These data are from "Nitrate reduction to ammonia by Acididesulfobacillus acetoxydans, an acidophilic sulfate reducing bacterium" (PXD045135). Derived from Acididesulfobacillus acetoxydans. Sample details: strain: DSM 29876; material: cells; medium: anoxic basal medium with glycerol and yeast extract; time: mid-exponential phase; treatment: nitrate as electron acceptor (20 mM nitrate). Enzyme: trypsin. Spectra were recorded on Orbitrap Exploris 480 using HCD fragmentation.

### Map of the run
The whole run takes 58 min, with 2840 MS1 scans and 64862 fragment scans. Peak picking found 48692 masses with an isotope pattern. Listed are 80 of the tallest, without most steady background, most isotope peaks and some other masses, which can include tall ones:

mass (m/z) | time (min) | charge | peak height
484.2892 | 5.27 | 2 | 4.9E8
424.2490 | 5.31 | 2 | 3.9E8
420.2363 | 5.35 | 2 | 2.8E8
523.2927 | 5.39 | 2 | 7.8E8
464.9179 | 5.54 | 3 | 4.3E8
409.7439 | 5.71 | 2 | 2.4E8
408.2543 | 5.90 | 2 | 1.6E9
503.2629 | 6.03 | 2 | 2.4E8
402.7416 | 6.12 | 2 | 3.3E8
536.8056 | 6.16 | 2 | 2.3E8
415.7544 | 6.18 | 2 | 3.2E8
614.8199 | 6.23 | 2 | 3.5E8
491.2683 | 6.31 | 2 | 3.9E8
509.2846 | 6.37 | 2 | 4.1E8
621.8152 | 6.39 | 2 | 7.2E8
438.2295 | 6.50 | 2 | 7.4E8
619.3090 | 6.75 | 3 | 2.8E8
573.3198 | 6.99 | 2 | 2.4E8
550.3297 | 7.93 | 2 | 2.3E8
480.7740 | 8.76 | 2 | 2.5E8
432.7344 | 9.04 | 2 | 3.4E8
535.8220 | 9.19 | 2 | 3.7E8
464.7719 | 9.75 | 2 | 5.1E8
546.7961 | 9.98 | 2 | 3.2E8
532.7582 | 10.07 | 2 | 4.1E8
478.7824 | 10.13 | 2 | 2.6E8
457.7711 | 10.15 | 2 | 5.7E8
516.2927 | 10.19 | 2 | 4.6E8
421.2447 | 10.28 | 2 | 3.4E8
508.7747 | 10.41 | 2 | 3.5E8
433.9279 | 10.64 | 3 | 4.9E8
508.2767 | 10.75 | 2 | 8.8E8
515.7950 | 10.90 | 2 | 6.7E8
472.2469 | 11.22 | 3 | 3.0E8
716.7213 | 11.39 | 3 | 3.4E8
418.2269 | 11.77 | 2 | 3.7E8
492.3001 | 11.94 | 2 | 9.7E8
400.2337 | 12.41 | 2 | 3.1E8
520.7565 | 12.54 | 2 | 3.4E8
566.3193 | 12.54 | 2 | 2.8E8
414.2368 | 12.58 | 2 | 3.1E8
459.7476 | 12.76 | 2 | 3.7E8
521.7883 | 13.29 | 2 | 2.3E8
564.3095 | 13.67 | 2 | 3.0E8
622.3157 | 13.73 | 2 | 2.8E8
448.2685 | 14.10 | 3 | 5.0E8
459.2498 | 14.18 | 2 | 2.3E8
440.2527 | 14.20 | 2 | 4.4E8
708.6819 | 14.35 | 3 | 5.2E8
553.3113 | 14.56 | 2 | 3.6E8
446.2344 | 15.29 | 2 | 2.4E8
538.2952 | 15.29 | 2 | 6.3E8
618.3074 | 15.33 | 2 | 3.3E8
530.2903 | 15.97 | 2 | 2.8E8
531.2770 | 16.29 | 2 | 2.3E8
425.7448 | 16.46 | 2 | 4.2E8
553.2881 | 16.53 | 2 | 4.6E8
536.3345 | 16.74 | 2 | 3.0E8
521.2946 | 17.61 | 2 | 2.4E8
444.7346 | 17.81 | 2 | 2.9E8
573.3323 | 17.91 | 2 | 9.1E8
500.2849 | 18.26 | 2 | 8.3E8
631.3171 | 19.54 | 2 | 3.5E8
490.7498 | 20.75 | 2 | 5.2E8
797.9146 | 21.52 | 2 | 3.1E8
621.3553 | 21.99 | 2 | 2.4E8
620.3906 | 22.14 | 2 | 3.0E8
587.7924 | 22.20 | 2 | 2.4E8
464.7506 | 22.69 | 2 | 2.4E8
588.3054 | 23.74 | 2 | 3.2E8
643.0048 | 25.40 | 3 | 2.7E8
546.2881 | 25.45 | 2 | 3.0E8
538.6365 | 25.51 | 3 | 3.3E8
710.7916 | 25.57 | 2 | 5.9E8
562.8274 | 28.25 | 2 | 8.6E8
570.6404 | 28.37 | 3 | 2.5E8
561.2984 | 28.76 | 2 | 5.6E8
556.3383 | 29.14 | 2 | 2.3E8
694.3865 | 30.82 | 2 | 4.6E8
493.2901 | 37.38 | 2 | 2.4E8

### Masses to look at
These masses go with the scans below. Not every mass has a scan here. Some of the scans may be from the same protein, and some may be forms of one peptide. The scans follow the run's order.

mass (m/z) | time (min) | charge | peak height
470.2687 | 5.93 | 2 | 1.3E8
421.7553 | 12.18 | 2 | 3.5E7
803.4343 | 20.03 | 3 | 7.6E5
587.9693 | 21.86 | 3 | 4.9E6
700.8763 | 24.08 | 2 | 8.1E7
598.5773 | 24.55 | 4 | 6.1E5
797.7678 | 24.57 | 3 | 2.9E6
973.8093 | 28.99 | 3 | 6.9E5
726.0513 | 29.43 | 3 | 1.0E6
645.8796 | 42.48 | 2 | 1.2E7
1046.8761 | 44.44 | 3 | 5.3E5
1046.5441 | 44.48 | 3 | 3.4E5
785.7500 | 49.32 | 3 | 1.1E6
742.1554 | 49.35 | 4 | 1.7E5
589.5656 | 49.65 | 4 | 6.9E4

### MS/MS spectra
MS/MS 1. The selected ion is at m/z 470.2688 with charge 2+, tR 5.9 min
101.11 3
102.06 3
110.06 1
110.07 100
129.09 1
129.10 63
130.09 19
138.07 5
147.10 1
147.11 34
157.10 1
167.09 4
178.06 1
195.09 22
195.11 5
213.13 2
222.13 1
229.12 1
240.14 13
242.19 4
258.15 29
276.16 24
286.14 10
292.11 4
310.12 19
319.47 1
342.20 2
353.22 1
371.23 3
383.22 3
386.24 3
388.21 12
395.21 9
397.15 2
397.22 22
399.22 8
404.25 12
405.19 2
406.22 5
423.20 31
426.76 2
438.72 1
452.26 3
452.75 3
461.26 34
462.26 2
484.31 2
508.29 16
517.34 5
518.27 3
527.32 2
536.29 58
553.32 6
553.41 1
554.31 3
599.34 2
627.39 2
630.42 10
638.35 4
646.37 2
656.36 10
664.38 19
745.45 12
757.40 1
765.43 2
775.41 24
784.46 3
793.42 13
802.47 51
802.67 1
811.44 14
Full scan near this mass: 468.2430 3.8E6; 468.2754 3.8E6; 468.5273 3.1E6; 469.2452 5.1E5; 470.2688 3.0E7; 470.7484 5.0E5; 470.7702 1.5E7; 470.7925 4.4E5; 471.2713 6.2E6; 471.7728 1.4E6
Assignments: 147.11 is y1+ +K | 276.16 is y2+ +E | 404.25 is y3+ +K | 517.34 is y4+ +L | 630.42 is y5+ +L | 745.45 is y6+ +D | 802.47 is y7+ +G | 195.09 is b2+ +HG | 310.12 is b3+ +D | 423.20 is b4+ +L | 536.29 is b5+ +L | 664.38 is b6+ +K | 793.42 is b7+ +E | 397.22 is b7++ | 129.10 is y1-H2O+ | 130.09 is y1-NH3+ | 258.15 is y2-H2O+ | 386.24 is y3-H2O+ | 784.46 is y7-H2O+ | 292.11 is b3-H2O+ | 405.19 is b4-H2O+ | 518.27 is b5-H2O+ | 646.37 is b6-H2O+ | 775.41 is b7-H2O+ | 388.21 is b7-H2O++ | 167.09 is a2+ | 395.21 is a4+ | 508.29 is a5+ | 765.43 is a7+ | 461.26 is prec-H2O++ | 229.12 is internal-DL | 242.19 is internal-LK | 286.14 is internal-GDL | 342.20 is internal-DLL | 353.22 is internal-LKE-H2O | 371.23 is internal-LKE | 399.22 is internal-GDLL | 484.31 is internal-LLKE | 101.11 is imm(K) | 102.06 is imm(E) | 110.07 is imm(H)
Suggested sequence: HGDLLKEK (0.99)

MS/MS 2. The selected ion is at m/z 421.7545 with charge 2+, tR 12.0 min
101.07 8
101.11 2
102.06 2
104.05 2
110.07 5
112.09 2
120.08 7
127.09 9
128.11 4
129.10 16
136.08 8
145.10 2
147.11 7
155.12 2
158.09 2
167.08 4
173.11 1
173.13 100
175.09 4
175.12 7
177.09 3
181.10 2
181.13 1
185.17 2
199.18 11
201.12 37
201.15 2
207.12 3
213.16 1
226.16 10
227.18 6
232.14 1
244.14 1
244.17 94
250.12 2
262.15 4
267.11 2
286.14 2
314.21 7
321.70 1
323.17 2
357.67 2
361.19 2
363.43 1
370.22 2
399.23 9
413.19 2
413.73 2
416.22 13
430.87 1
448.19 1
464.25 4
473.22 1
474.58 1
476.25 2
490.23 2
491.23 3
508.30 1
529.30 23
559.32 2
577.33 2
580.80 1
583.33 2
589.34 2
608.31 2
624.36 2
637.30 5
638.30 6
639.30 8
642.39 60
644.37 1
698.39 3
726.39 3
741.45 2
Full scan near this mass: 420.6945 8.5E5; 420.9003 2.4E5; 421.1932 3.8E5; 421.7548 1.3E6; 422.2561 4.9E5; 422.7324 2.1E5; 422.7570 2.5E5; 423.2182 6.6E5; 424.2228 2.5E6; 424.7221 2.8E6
Assignments: 147.11 is y1+ +K | 244.17 is y2+ +P | 416.22 is y4+ +GD | 529.30 is y5+ +I | 642.39 is y6+ +I | 321.70 is y6++ | 741.45 is y7+ +V | 201.12 is b2+ +TV | 314.21 is b3+ +I | 129.10 is y1-H2O+ | 226.16 is y2-H2O+ | 173.13 is a2+ | 185.17 is internal-VI-CO | 199.18 is internal-II-CO | 213.16 is internal-VI | 227.18 is internal-II | 286.14 is internal-IGD | 399.23 is internal-IIGD | 101.11 is imm(K)
Suggested sequence: TVIIGDPK (0.99)

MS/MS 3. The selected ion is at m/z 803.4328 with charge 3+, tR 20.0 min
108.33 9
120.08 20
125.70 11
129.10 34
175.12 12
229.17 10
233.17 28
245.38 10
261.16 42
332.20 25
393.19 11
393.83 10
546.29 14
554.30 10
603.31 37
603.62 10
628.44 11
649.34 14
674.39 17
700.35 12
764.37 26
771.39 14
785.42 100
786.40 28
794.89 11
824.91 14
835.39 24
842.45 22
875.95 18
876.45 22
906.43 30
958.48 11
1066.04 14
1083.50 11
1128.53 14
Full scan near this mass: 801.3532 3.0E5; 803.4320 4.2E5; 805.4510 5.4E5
Assignments: 175.12 is y1+ +R | 649.34 is y5+ | 764.37 is y6+ +D | 835.39 is y7+ +A | 906.43 is y8+ +A | 261.16 is b2+ +IF | 332.20 is b3+ +A | 233.17 is a2+ | 120.08 is imm(F)
Suggested sequence: IFAVAKKENISTAQAADVM(ox)LDR with an M+1 precursor (0.90)

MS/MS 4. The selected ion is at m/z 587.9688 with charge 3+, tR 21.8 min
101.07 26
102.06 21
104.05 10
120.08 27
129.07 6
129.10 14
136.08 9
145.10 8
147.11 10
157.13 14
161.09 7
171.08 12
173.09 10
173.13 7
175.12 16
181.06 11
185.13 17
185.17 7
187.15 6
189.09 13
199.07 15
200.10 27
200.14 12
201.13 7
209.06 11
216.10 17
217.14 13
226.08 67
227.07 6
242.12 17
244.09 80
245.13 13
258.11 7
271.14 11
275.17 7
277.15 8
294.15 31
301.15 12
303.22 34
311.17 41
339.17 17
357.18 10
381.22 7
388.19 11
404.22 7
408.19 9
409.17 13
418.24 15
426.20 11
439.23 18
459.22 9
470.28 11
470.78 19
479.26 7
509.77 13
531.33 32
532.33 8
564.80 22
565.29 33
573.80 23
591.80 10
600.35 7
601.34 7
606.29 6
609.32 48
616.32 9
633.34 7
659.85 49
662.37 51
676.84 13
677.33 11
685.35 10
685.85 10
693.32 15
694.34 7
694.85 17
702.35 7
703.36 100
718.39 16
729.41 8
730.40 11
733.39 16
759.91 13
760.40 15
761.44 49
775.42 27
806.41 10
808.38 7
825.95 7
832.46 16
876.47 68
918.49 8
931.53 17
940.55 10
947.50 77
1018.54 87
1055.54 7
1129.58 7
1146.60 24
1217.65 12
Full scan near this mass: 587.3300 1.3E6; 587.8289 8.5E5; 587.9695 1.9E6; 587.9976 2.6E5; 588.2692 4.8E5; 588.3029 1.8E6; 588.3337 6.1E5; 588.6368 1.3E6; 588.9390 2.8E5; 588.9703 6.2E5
Assignments: 147.11 is y1+ +K | 303.22 is y2+ +R | 418.24 is y3+ +D | 531.33 is y4+ +L | 662.37 is y5+ +M | 761.44 is y6+ +V | 381.22 is y6++ | 876.47 is y7+ +D | 947.50 is y8+ +A | 1018.54 is y9+ +A | 509.77 is y9++ | 1146.60 is y10+ +Q | 573.80 is y10++ | 1217.65 is y11+ +A | 609.32 is y11++ | 659.85 is y12++ +T | 703.36 is y13++ +S | 759.91 is y14++ +I | 244.09 is b2+ +EN | 357.18 is b3+ +I | 129.10 is y1-H2O+ | 1129.58 is y10-NH3+ | 564.80 is y10-H2O++ | 565.29 is y10-NH3++ | 694.85 is y13-NH3++ | 226.08 is b2-H2O+ | 227.07 is b2-NH3+ | 339.17 is b3-H2O+ | 426.20 is b4-H2O+ | 102.06 is a1+ | 216.10 is a2+ | 145.10 is internal-TA-CO | 161.09 is internal-ST-CO | 171.08 is internal-ST-H2O | 173.09 is internal-TA | 173.13 is internal-IS-CO | 189.09 is internal-ST | 200.10 is internal-AQ | 201.13 is internal-IS | 217.14 is internal-ML-CO | 245.13 is internal-ML | 258.11 is internal-AAD | 271.14 is internal-AQA | 301.15 is internal-TAQ | 388.19 is internal-STAQ | 101.07 is imm(Q) | 104.05 is imm(M)
Suggested sequence: ENISTAQAADVMLDRK (0.99)

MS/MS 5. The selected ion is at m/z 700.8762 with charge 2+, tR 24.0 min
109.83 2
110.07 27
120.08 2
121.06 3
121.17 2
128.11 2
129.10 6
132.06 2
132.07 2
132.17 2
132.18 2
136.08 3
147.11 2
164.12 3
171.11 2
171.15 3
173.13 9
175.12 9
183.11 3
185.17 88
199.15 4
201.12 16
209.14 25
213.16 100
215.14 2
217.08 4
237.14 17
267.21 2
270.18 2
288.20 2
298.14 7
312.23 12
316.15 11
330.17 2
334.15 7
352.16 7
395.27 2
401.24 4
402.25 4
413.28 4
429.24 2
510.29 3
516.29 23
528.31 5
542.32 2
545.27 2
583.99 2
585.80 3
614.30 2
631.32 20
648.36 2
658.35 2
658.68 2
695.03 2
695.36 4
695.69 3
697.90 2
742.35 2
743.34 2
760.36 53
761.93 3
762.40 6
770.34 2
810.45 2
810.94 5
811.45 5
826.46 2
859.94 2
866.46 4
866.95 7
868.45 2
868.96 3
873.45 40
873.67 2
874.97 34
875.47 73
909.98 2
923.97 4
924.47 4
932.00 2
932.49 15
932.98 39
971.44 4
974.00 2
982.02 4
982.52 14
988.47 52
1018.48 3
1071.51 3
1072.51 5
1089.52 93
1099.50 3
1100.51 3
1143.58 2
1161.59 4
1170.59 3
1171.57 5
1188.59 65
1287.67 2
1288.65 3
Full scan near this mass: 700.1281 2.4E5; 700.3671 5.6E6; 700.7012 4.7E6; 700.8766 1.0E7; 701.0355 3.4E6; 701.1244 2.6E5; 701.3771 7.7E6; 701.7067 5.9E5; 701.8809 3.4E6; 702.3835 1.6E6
Assignments: 175.12 is y1+ +R | 288.20 is y2+ +L | 402.25 is y3+ +N | 516.29 is y4+ +N | 631.32 is y5+ +D | 760.36 is y6+ +E | 873.45 is y7+ +I | 988.47 is y8+ +D | 1089.52 is y9+ +T | 545.27 is y9++ | 1188.59 is y10+ +V | 1287.67 is y11+ +V | 213.16 is b2+ +LV | 312.23 is b3+ +V | 413.28 is b4+ +T | 528.31 is b5+ +D | 614.30 is y5-NH3+ | 742.35 is y6-H2O+ | 971.44 is y8-NH3+ | 1071.51 is y9-H2O+ | 1170.59 is y10-H2O+ | 1171.57 is y10-NH3+ | 585.80 is y10-H2O++ | 395.27 is b4-H2O+ | 510.29 is b5-H2O+ | 185.17 is a2+ | 171.15 is internal-VV-CO | 173.13 is internal-VT-CO | 183.11 is internal-VT-H2O | 199.15 is internal-VV | 201.12 is internal-VT | 217.08 is internal-TD | 298.14 is internal-VTD-H2O | 316.15 is internal-VTD | 330.17 is internal-TDI | 429.24 is internal-VTDI
Suggested sequence: LVVTDIEDNNLR (0.99)

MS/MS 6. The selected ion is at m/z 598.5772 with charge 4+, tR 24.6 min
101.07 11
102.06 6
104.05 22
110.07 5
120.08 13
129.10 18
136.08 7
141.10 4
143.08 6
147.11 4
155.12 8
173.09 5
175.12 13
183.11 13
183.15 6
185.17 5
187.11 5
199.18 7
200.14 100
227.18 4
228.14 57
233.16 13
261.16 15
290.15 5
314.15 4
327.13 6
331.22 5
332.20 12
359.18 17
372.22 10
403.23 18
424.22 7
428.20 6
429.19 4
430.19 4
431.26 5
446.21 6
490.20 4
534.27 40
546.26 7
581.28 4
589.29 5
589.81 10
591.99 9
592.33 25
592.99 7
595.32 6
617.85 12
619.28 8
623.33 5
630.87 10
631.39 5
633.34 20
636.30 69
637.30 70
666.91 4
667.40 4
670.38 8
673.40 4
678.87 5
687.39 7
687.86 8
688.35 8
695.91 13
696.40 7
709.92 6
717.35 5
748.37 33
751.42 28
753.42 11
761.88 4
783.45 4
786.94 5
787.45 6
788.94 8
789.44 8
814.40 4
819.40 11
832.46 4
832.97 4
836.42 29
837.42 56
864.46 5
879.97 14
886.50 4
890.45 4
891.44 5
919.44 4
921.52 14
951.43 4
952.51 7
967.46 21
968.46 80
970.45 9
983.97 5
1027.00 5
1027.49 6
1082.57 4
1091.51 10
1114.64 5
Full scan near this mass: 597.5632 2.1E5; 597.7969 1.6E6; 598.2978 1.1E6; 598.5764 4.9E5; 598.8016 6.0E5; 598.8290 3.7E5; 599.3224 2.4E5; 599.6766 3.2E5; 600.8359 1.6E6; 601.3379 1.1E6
Assignments: 175.12 is y1+ +R | 290.15 is y2+ +D | 403.23 is y3+ +L | 534.27 is y4+ +M | 633.34 is y5+ +V | 748.37 is y6+ +D | 819.40 is y7+ +A | 890.45 is y8+ +A | 261.16 is b2+ +IF | 332.20 is b3+ +A | 431.26 is b4+ +V | 372.22 is b10+++ | 687.39 is b13++ +STA | 751.42 is b14++ +Q | 786.94 is b15++ +A | 879.97 is b17++ +AD | 233.16 is a2+ | 101.07 is imm(Q) | 102.06 is imm(E) | 104.05 is imm(M) | 120.08 is imm(F) | 787.45 is b15++ M+1
Suggested sequence: IFAVAKKENISTAQAADVMLDR (0.99)
Likely co-fragmented peptide: NLMSIPDNYK/2 at m/z 597.80, with 147.11 is y1+ | 228.14 is b2+ | 359.18 is b3+ | 424.22 is y3+ | 446.21 is b4+ | 636.30 is y5+ | 836.42 is y7+ | 967.46 is y8+

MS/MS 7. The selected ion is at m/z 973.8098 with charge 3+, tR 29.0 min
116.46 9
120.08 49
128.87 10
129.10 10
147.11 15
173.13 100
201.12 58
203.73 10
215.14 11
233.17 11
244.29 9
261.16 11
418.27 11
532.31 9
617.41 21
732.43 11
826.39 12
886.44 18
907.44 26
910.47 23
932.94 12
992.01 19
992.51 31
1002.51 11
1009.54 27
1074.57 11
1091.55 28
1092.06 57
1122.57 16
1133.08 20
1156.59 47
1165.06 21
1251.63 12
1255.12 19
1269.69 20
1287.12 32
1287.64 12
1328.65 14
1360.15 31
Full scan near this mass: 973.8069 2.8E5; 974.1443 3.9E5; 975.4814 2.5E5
Assignments: 147.11 is y1+ +K | 418.27 is y4+ +TGL | 617.41 is y6+ +KA | 732.43 is y7+ +D | 1009.54 is y9+ +NY | 1156.59 is y10+ +F | 1269.69 is y11+ +I | 910.47 is y16++ | 992.01 is y17++ +Y | 1091.55 is y19++ +AQ | 1165.06 is y20++ +M(ox) | 1360.15 is y23++ +FDQ | 201.12 is b2+ +SI | 129.10 is y1-H2O+ | 992.51 is y9-NH3+ | 1133.08 is y20-CH4SO++ | 173.13 is a2+ | 233.17 is internal-IF-CO | 261.16 is internal-IF | 120.08 is imm(F) | 1092.06 is y19++ M+1
Suggested sequence: SIFDQM(ox)AQYGHEQVIFNYDKATGLK (0.99)

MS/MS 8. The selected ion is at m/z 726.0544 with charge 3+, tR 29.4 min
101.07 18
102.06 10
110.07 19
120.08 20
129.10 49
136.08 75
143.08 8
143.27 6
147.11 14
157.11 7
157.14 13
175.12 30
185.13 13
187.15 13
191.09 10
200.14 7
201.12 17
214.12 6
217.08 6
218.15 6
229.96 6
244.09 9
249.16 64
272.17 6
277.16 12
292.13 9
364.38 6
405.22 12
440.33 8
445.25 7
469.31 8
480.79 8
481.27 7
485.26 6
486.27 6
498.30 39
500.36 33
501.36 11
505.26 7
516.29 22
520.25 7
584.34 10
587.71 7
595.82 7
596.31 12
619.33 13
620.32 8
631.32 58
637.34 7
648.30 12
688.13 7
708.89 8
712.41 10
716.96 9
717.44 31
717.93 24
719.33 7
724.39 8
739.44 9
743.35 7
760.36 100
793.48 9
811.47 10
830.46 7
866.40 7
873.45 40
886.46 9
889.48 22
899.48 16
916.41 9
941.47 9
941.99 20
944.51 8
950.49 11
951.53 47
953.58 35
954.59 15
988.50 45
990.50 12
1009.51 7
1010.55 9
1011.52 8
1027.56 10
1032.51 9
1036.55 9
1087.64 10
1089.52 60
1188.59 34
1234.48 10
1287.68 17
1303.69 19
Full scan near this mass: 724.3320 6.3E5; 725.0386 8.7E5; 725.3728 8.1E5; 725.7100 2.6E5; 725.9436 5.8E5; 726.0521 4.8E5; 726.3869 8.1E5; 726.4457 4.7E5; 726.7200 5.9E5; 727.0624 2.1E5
Against scan 5, the neutral mass is about 775.40 Da heavier. The peaks in common include that scan's y1+, y4+, y5+, y6+, y7+, y9+ and y10+. Shifted by that mass: scan 5's b5+ to 1303.69 (b12+ here).
Assignments: 175.12 is y1+ +R | 516.29 is y4+ +NNL | 631.32 is y5+ +D | 760.36 is y6+ +E | 873.45 is y7+ +I | 1089.52 is y9+ +TD | 1188.59 is y10+ +V | 886.46 is y16++ | 950.49 is y17++ +Q | 277.16 is b2+ +LY | 405.22 is b3+ +Q | 520.25 is b4+ +D | 648.30 is b6+ +GA | 889.48 is b8+ +KL | 445.25 is b8++ | 1303.69 is b12+ | 708.89 is b13++ +I | 157.11 is y1-H2O+ | 743.35 is y6-NH3+ | 941.99 is y17-NH3++ | 486.27 is b9-NH3++ | 249.16 is a2+ | 200.14 is internal-AK | 201.12 is internal-VT | 217.08 is internal-TD | 244.09 is internal-QD | 292.13 is internal-YQ | 440.33 is internal-KLVV | 101.07 is imm(Q) | 102.06 is imm(E) | 136.08 is imm(Y)
Suggested sequence: LYQDGAKLVVTDIEDNNLR (0.99)

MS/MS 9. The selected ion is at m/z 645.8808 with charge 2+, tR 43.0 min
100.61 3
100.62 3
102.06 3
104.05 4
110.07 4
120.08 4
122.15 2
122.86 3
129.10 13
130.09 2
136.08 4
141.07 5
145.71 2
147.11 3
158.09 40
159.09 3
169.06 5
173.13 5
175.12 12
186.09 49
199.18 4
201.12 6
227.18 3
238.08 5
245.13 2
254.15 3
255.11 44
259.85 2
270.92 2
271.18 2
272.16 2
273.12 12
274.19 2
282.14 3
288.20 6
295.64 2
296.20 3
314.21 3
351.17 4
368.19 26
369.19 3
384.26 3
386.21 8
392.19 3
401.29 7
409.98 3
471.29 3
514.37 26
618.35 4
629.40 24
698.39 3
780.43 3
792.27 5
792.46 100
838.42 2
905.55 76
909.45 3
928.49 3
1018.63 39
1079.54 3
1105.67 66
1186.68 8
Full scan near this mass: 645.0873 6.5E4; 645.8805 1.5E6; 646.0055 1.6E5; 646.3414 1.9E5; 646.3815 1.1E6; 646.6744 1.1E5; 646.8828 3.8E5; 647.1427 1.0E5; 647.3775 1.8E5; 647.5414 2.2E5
Assignments: 175.12 is y1+ +R | 288.20 is y2+ +L | 401.29 is y3+ +L | 514.37 is y4+ +I | 629.40 is y5+ +D | 792.46 is y6+ +Y | 905.55 is y7+ +I | 1018.63 is y8+ +L | 1105.67 is y9+ +S | 186.09 is b2+ +NA | 273.12 is b3+ +S | 386.21 is b4+ +L | 271.18 is y2-NH3+ | 384.26 is y3-NH3+ | 169.06 is b2-NH3+ | 255.11 is b3-H2O+ | 368.19 is b4-H2O+ | 158.09 is a2+ | 245.13 is a3+ | 173.13 is internal-SL-CO | 199.18 is internal-LI-CO | 201.12 is internal-SL | 227.18 is internal-LI | 254.15 is internal-ASL-H2O | 272.16 is internal-ASL | 296.20 is internal-SLI-H2O | 314.21 is internal-SLI | 392.19 is internal-IYD | 136.08 is imm(Y) | 159.09 is a2+ M+1
Suggested sequence: NASLIYDILLR (0.99)

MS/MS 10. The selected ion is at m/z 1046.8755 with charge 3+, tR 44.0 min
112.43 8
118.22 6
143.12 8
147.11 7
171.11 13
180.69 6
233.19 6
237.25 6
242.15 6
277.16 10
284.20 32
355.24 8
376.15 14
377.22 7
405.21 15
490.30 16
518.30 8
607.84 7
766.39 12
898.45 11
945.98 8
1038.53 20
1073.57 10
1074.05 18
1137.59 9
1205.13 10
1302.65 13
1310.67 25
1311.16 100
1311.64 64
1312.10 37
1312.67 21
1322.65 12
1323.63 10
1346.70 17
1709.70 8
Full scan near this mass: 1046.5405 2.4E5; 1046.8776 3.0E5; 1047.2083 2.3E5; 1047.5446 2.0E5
Assignments: 766.39 is y6+ | 1323.63 is y11+ | 945.98 is y17++ | 1038.53 is y19++ +NA | 1074.05 is y20++ +A | 1311.16 is y24++ | 171.11 is b2+ +GI | 284.20 is b3+ +L | 518.30 is b5+ +YA | 1302.65 is y24-NH3++ | 143.12 is a2+ | 490.30 is a5+ | 242.15 is internal-IQ | 277.16 is internal-LY | 355.24 is internal-LIQ | 376.15 is internal-PDY
Suggested sequence: GILYAPDYVANAGGLIQVADELQ(deam)GYNKER (0.45); else GILYAPDYVANAGGLIQ(deam)VADELQGYNKER (0.30); else GILYAPDYVAN(deam)AGGLIQVADELQGYNKER (0.05)
The doubt is over which residue is modified.

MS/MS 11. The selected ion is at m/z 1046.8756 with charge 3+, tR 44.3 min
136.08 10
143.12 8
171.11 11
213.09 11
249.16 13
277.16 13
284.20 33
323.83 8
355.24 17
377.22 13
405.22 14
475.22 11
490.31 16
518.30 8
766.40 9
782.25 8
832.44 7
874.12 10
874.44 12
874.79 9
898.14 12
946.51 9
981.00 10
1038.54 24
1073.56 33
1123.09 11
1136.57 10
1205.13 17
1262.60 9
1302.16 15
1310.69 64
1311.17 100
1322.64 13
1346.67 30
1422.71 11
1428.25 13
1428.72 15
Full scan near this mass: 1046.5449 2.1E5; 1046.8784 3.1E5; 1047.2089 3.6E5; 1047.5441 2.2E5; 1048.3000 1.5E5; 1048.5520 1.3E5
Assignments: 1136.57 is y9+ | 1322.64 is y11+ +AD | 1073.56 is y20++ | 1123.09 is y21++ +V | 171.11 is b2+ +GI | 284.20 is b3+ +L | 518.30 is b5+ +YA | 143.12 is a2+ | 490.31 is a5+ | 355.24 is internal-LIQ | 475.22 is internal-PDYV | 136.08 is imm(Y)
Suggested sequence: GILYAPDYVANAGGLIQVADELQGYNKER with an M+1 precursor (0.30); else GILYAPDYVAN(deam)AGGLIQVADELQGYNKER (0.20); else GILYAPDYVANAGGLIQ(deam)VADELQGYNKER (0.10)

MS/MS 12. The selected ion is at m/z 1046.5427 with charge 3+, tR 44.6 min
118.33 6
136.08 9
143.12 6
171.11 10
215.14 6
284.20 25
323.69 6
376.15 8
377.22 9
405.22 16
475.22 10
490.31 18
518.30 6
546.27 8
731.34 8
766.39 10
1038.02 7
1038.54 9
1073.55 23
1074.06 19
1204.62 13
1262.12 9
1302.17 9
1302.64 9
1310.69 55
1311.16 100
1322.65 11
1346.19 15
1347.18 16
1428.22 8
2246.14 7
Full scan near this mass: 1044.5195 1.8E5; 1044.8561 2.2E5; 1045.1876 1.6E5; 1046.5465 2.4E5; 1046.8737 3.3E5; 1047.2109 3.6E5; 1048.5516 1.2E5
Assignments: 766.39 is y6+ | 1322.65 is y11+ | 1038.02 is y19++ | 1073.55 is y20++ +A | 1204.62 is y22++ +YV | 1262.12 is y23++ +D | 1346.19 is y25++ +AP | 171.11 is b2+ +GI | 284.20 is b3+ +L | 518.30 is b5+ +YA | 143.12 is a2+ | 490.31 is a5+ | 376.15 is internal-PDY | 475.22 is internal-PDYV | 136.08 is imm(Y)
Suggested sequence: GILYAPDYVANAGGLIQVADELQGYNKER (0.90)

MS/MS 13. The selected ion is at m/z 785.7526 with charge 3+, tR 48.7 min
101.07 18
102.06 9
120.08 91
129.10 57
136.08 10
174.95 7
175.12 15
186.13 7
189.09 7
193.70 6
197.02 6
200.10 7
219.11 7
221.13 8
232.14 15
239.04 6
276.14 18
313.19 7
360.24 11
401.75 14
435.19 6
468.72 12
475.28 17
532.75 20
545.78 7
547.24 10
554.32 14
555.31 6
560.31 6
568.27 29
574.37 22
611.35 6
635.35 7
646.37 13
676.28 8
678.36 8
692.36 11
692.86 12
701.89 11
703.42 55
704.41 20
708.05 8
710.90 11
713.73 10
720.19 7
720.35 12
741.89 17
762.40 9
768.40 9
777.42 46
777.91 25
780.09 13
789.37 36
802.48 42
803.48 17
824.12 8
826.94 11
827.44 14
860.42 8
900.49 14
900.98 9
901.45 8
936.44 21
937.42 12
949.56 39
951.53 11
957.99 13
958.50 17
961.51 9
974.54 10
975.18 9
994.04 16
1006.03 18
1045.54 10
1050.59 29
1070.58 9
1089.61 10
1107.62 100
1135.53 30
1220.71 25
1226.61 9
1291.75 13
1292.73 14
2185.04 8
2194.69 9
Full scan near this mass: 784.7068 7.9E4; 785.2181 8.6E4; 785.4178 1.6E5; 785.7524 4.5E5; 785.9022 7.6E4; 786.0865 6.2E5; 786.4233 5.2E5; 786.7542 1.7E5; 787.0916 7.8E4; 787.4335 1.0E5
Assignments: 175.12 is y1+ +R | 232.14 is y2+ +G | 360.24 is y3+ +K | 574.37 is y5+ +TL | 703.42 is y6+ +E | 802.48 is y7+ +V | 401.75 is y7++ | 949.56 is y8+ +F | 475.28 is y8++ | 1050.59 is y9+ +T | 1107.62 is y10+ +G | 554.32 is y10++ | 1220.71 is y11+ +L | 1291.75 is y12+ +A | 646.37 is y12++ | 1006.03 is y18++ | 713.73 is y19+++ +K | 547.24 is b5+ | 676.28 is b6+ +E | 789.37 is b7+ +L | 936.44 is b8+ +F | 468.72 is b8++ | 532.75 is b9++ +Q | 1135.53 is b10+ +A | 568.27 is b10++ | 1089.61 is y10-H2O+ | 701.89 is y13-NH3++ | 189.09 is a2+ | 780.09 is prec-NH3+++ | 186.13 is internal-KG | 200.10 is internal-QA | 276.14 is internal-FQ | 101.07 is imm(Q) | 102.06 is imm(E) | 120.08 is imm(F)
Suggested sequence: SEKSDELFQALGTFVETLKGR (0.99)

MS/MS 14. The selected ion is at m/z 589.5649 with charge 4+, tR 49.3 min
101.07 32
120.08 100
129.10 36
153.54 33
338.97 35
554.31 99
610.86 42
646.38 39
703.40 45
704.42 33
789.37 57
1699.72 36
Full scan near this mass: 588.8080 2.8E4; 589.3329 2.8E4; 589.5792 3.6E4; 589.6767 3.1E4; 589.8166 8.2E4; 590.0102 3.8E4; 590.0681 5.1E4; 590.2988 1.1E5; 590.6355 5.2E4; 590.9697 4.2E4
Same neutral mass as scan 13, at another charge. Recurring here: scan 13's b7+, y6+, y10++ and y12++.
Assignments: 703.40 is y6+ | 554.31 is y10++ | 610.86 is y11++ +L | 646.38 is y12++ +A | 789.37 is b7+ | 101.07 is imm(Q) | 120.08 is imm(F)
Suggested sequence: SEKSDELFQALGTFVETLKGR (0.90)

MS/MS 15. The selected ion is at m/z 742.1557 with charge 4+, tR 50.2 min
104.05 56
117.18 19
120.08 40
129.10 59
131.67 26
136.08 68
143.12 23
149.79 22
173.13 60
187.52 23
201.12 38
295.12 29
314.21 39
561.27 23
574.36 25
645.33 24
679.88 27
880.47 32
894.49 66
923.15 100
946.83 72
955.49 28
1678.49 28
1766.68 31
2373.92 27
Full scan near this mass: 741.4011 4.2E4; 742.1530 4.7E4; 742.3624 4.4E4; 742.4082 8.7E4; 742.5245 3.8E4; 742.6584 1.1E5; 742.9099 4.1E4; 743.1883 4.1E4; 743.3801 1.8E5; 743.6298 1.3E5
Assignments: 894.49 is y8+ | 201.12 is b2+ +TV | 314.21 is b3+ +I | 880.47 is b16++ | 129.10 is y1-H2O+ | 173.13 is a2+ | 120.08 is imm(F)
Suggested sequence: TVIIGDPKSEKSDELFQALGTFVETLK (0.60)

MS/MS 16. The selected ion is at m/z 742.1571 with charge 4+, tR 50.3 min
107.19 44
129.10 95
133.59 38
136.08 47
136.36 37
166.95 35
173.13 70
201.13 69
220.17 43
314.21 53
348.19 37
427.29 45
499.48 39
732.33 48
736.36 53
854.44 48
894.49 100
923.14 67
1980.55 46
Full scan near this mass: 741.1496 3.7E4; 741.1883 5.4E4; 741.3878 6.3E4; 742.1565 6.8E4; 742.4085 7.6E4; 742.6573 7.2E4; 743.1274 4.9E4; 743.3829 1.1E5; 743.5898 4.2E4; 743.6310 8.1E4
Assignments: 894.49 is y8+ | 201.13 is b2+ +TV | 314.21 is b3+ +I | 427.29 is b4+ +I | 129.10 is y1-H2O+ | 173.13 is a2+ | 348.19 is internal-TFV
Suggested sequence: TVIIGDPKSEKSDELFQALGTFVETLK (0.60)

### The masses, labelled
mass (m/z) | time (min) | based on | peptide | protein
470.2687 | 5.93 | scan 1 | HGDLLKEK | Glutamate/leucine/phenylalanine/valine dehydrogenase signature (A0A8S0X3C6)
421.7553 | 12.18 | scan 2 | TVIIGDPK | Glutamate/leucine/phenylalanine/valine dehydrogenase signature (A0A8S0X3C6)
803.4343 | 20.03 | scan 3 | IFAVAKKENISTAQAADVM(ox)LDR with an M+1 precursor | Glutamate/leucine/phenylalanine/valine dehydrogenase signature (A0A8S0X3C6)
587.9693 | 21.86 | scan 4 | ENISTAQAADVMLDRK | Glutamate/leucine/phenylalanine/valine dehydrogenase signature (A0A8S0X3C6)
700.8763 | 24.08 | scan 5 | LVVTDIEDNNLR | Glutamate/leucine/phenylalanine/valine dehydrogenase signature (A0A8S0X3C6)
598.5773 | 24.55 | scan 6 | IFAVAKKENISTAQAADVMLDR | Glutamate/leucine/phenylalanine/valine dehydrogenase signature (A0A8S0X3C6)
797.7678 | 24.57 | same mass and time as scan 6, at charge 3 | IFAVAKKENISTAQAADVMLDR | Glutamate/leucine/phenylalanine/valine dehydrogenase signature (A0A8S0X3C6)
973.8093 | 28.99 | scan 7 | SIFDQM(ox)AQYGHEQVIFNYDKATGLK | Glutamate/leucine/phenylalanine/valine dehydrogenase signature (A0A8S0X3C6)
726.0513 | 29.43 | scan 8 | LYQDGAKLVVTDIEDNNLR | Glutamate/leucine/phenylalanine/valine dehydrogenase signature (A0A8S0X3C6)
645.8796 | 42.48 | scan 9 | NASLIYDILLR | Glutamate/leucine/phenylalanine/valine dehydrogenase signature (A0A8S0X3C6)
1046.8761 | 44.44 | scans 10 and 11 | GILYAPDYVANAGGLIQVADELQ(deam)GYNKER (only a guess) | Glutamate/leucine/phenylalanine/valine dehydrogenase signature (A0A8S0X3C6), if the peptide is right
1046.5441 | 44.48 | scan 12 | GILYAPDYVANAGGLIQVADELQGYNKER | Glutamate/leucine/phenylalanine/valine dehydrogenase signature (A0A8S0X3C6)
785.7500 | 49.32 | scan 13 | SEKSDELFQALGTFVETLKGR | Glutamate/leucine/phenylalanine/valine dehydrogenase signature (A0A8S0X3C6)
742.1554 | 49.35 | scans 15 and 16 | TVIIGDPKSEKSDELFQALGTFVETLK (uncertain) | Glutamate/leucine/phenylalanine/valine dehydrogenase signature (A0A8S0X3C6), if the peptide is right
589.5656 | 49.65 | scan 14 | SEKSDELFQALGTFVETLKGR | Glutamate/leucine/phenylalanine/valine dehydrogenase signature (A0A8S0X3C6)

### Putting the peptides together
- Scans 1, 2, 3, 4, 5, 6, 7, 8, 9, 12, 13 and 14: 10 peptides of Glutamate/leucine/phenylalanine/valine dehydrogenase signature (DEACI_0616, A0A8S0X3C6). These scans cover residues 10-34, 89-117, 200-218, 278-314 and 318-351 of its 364 residues. Scans 10, 11, 15 and 16 may belong here too.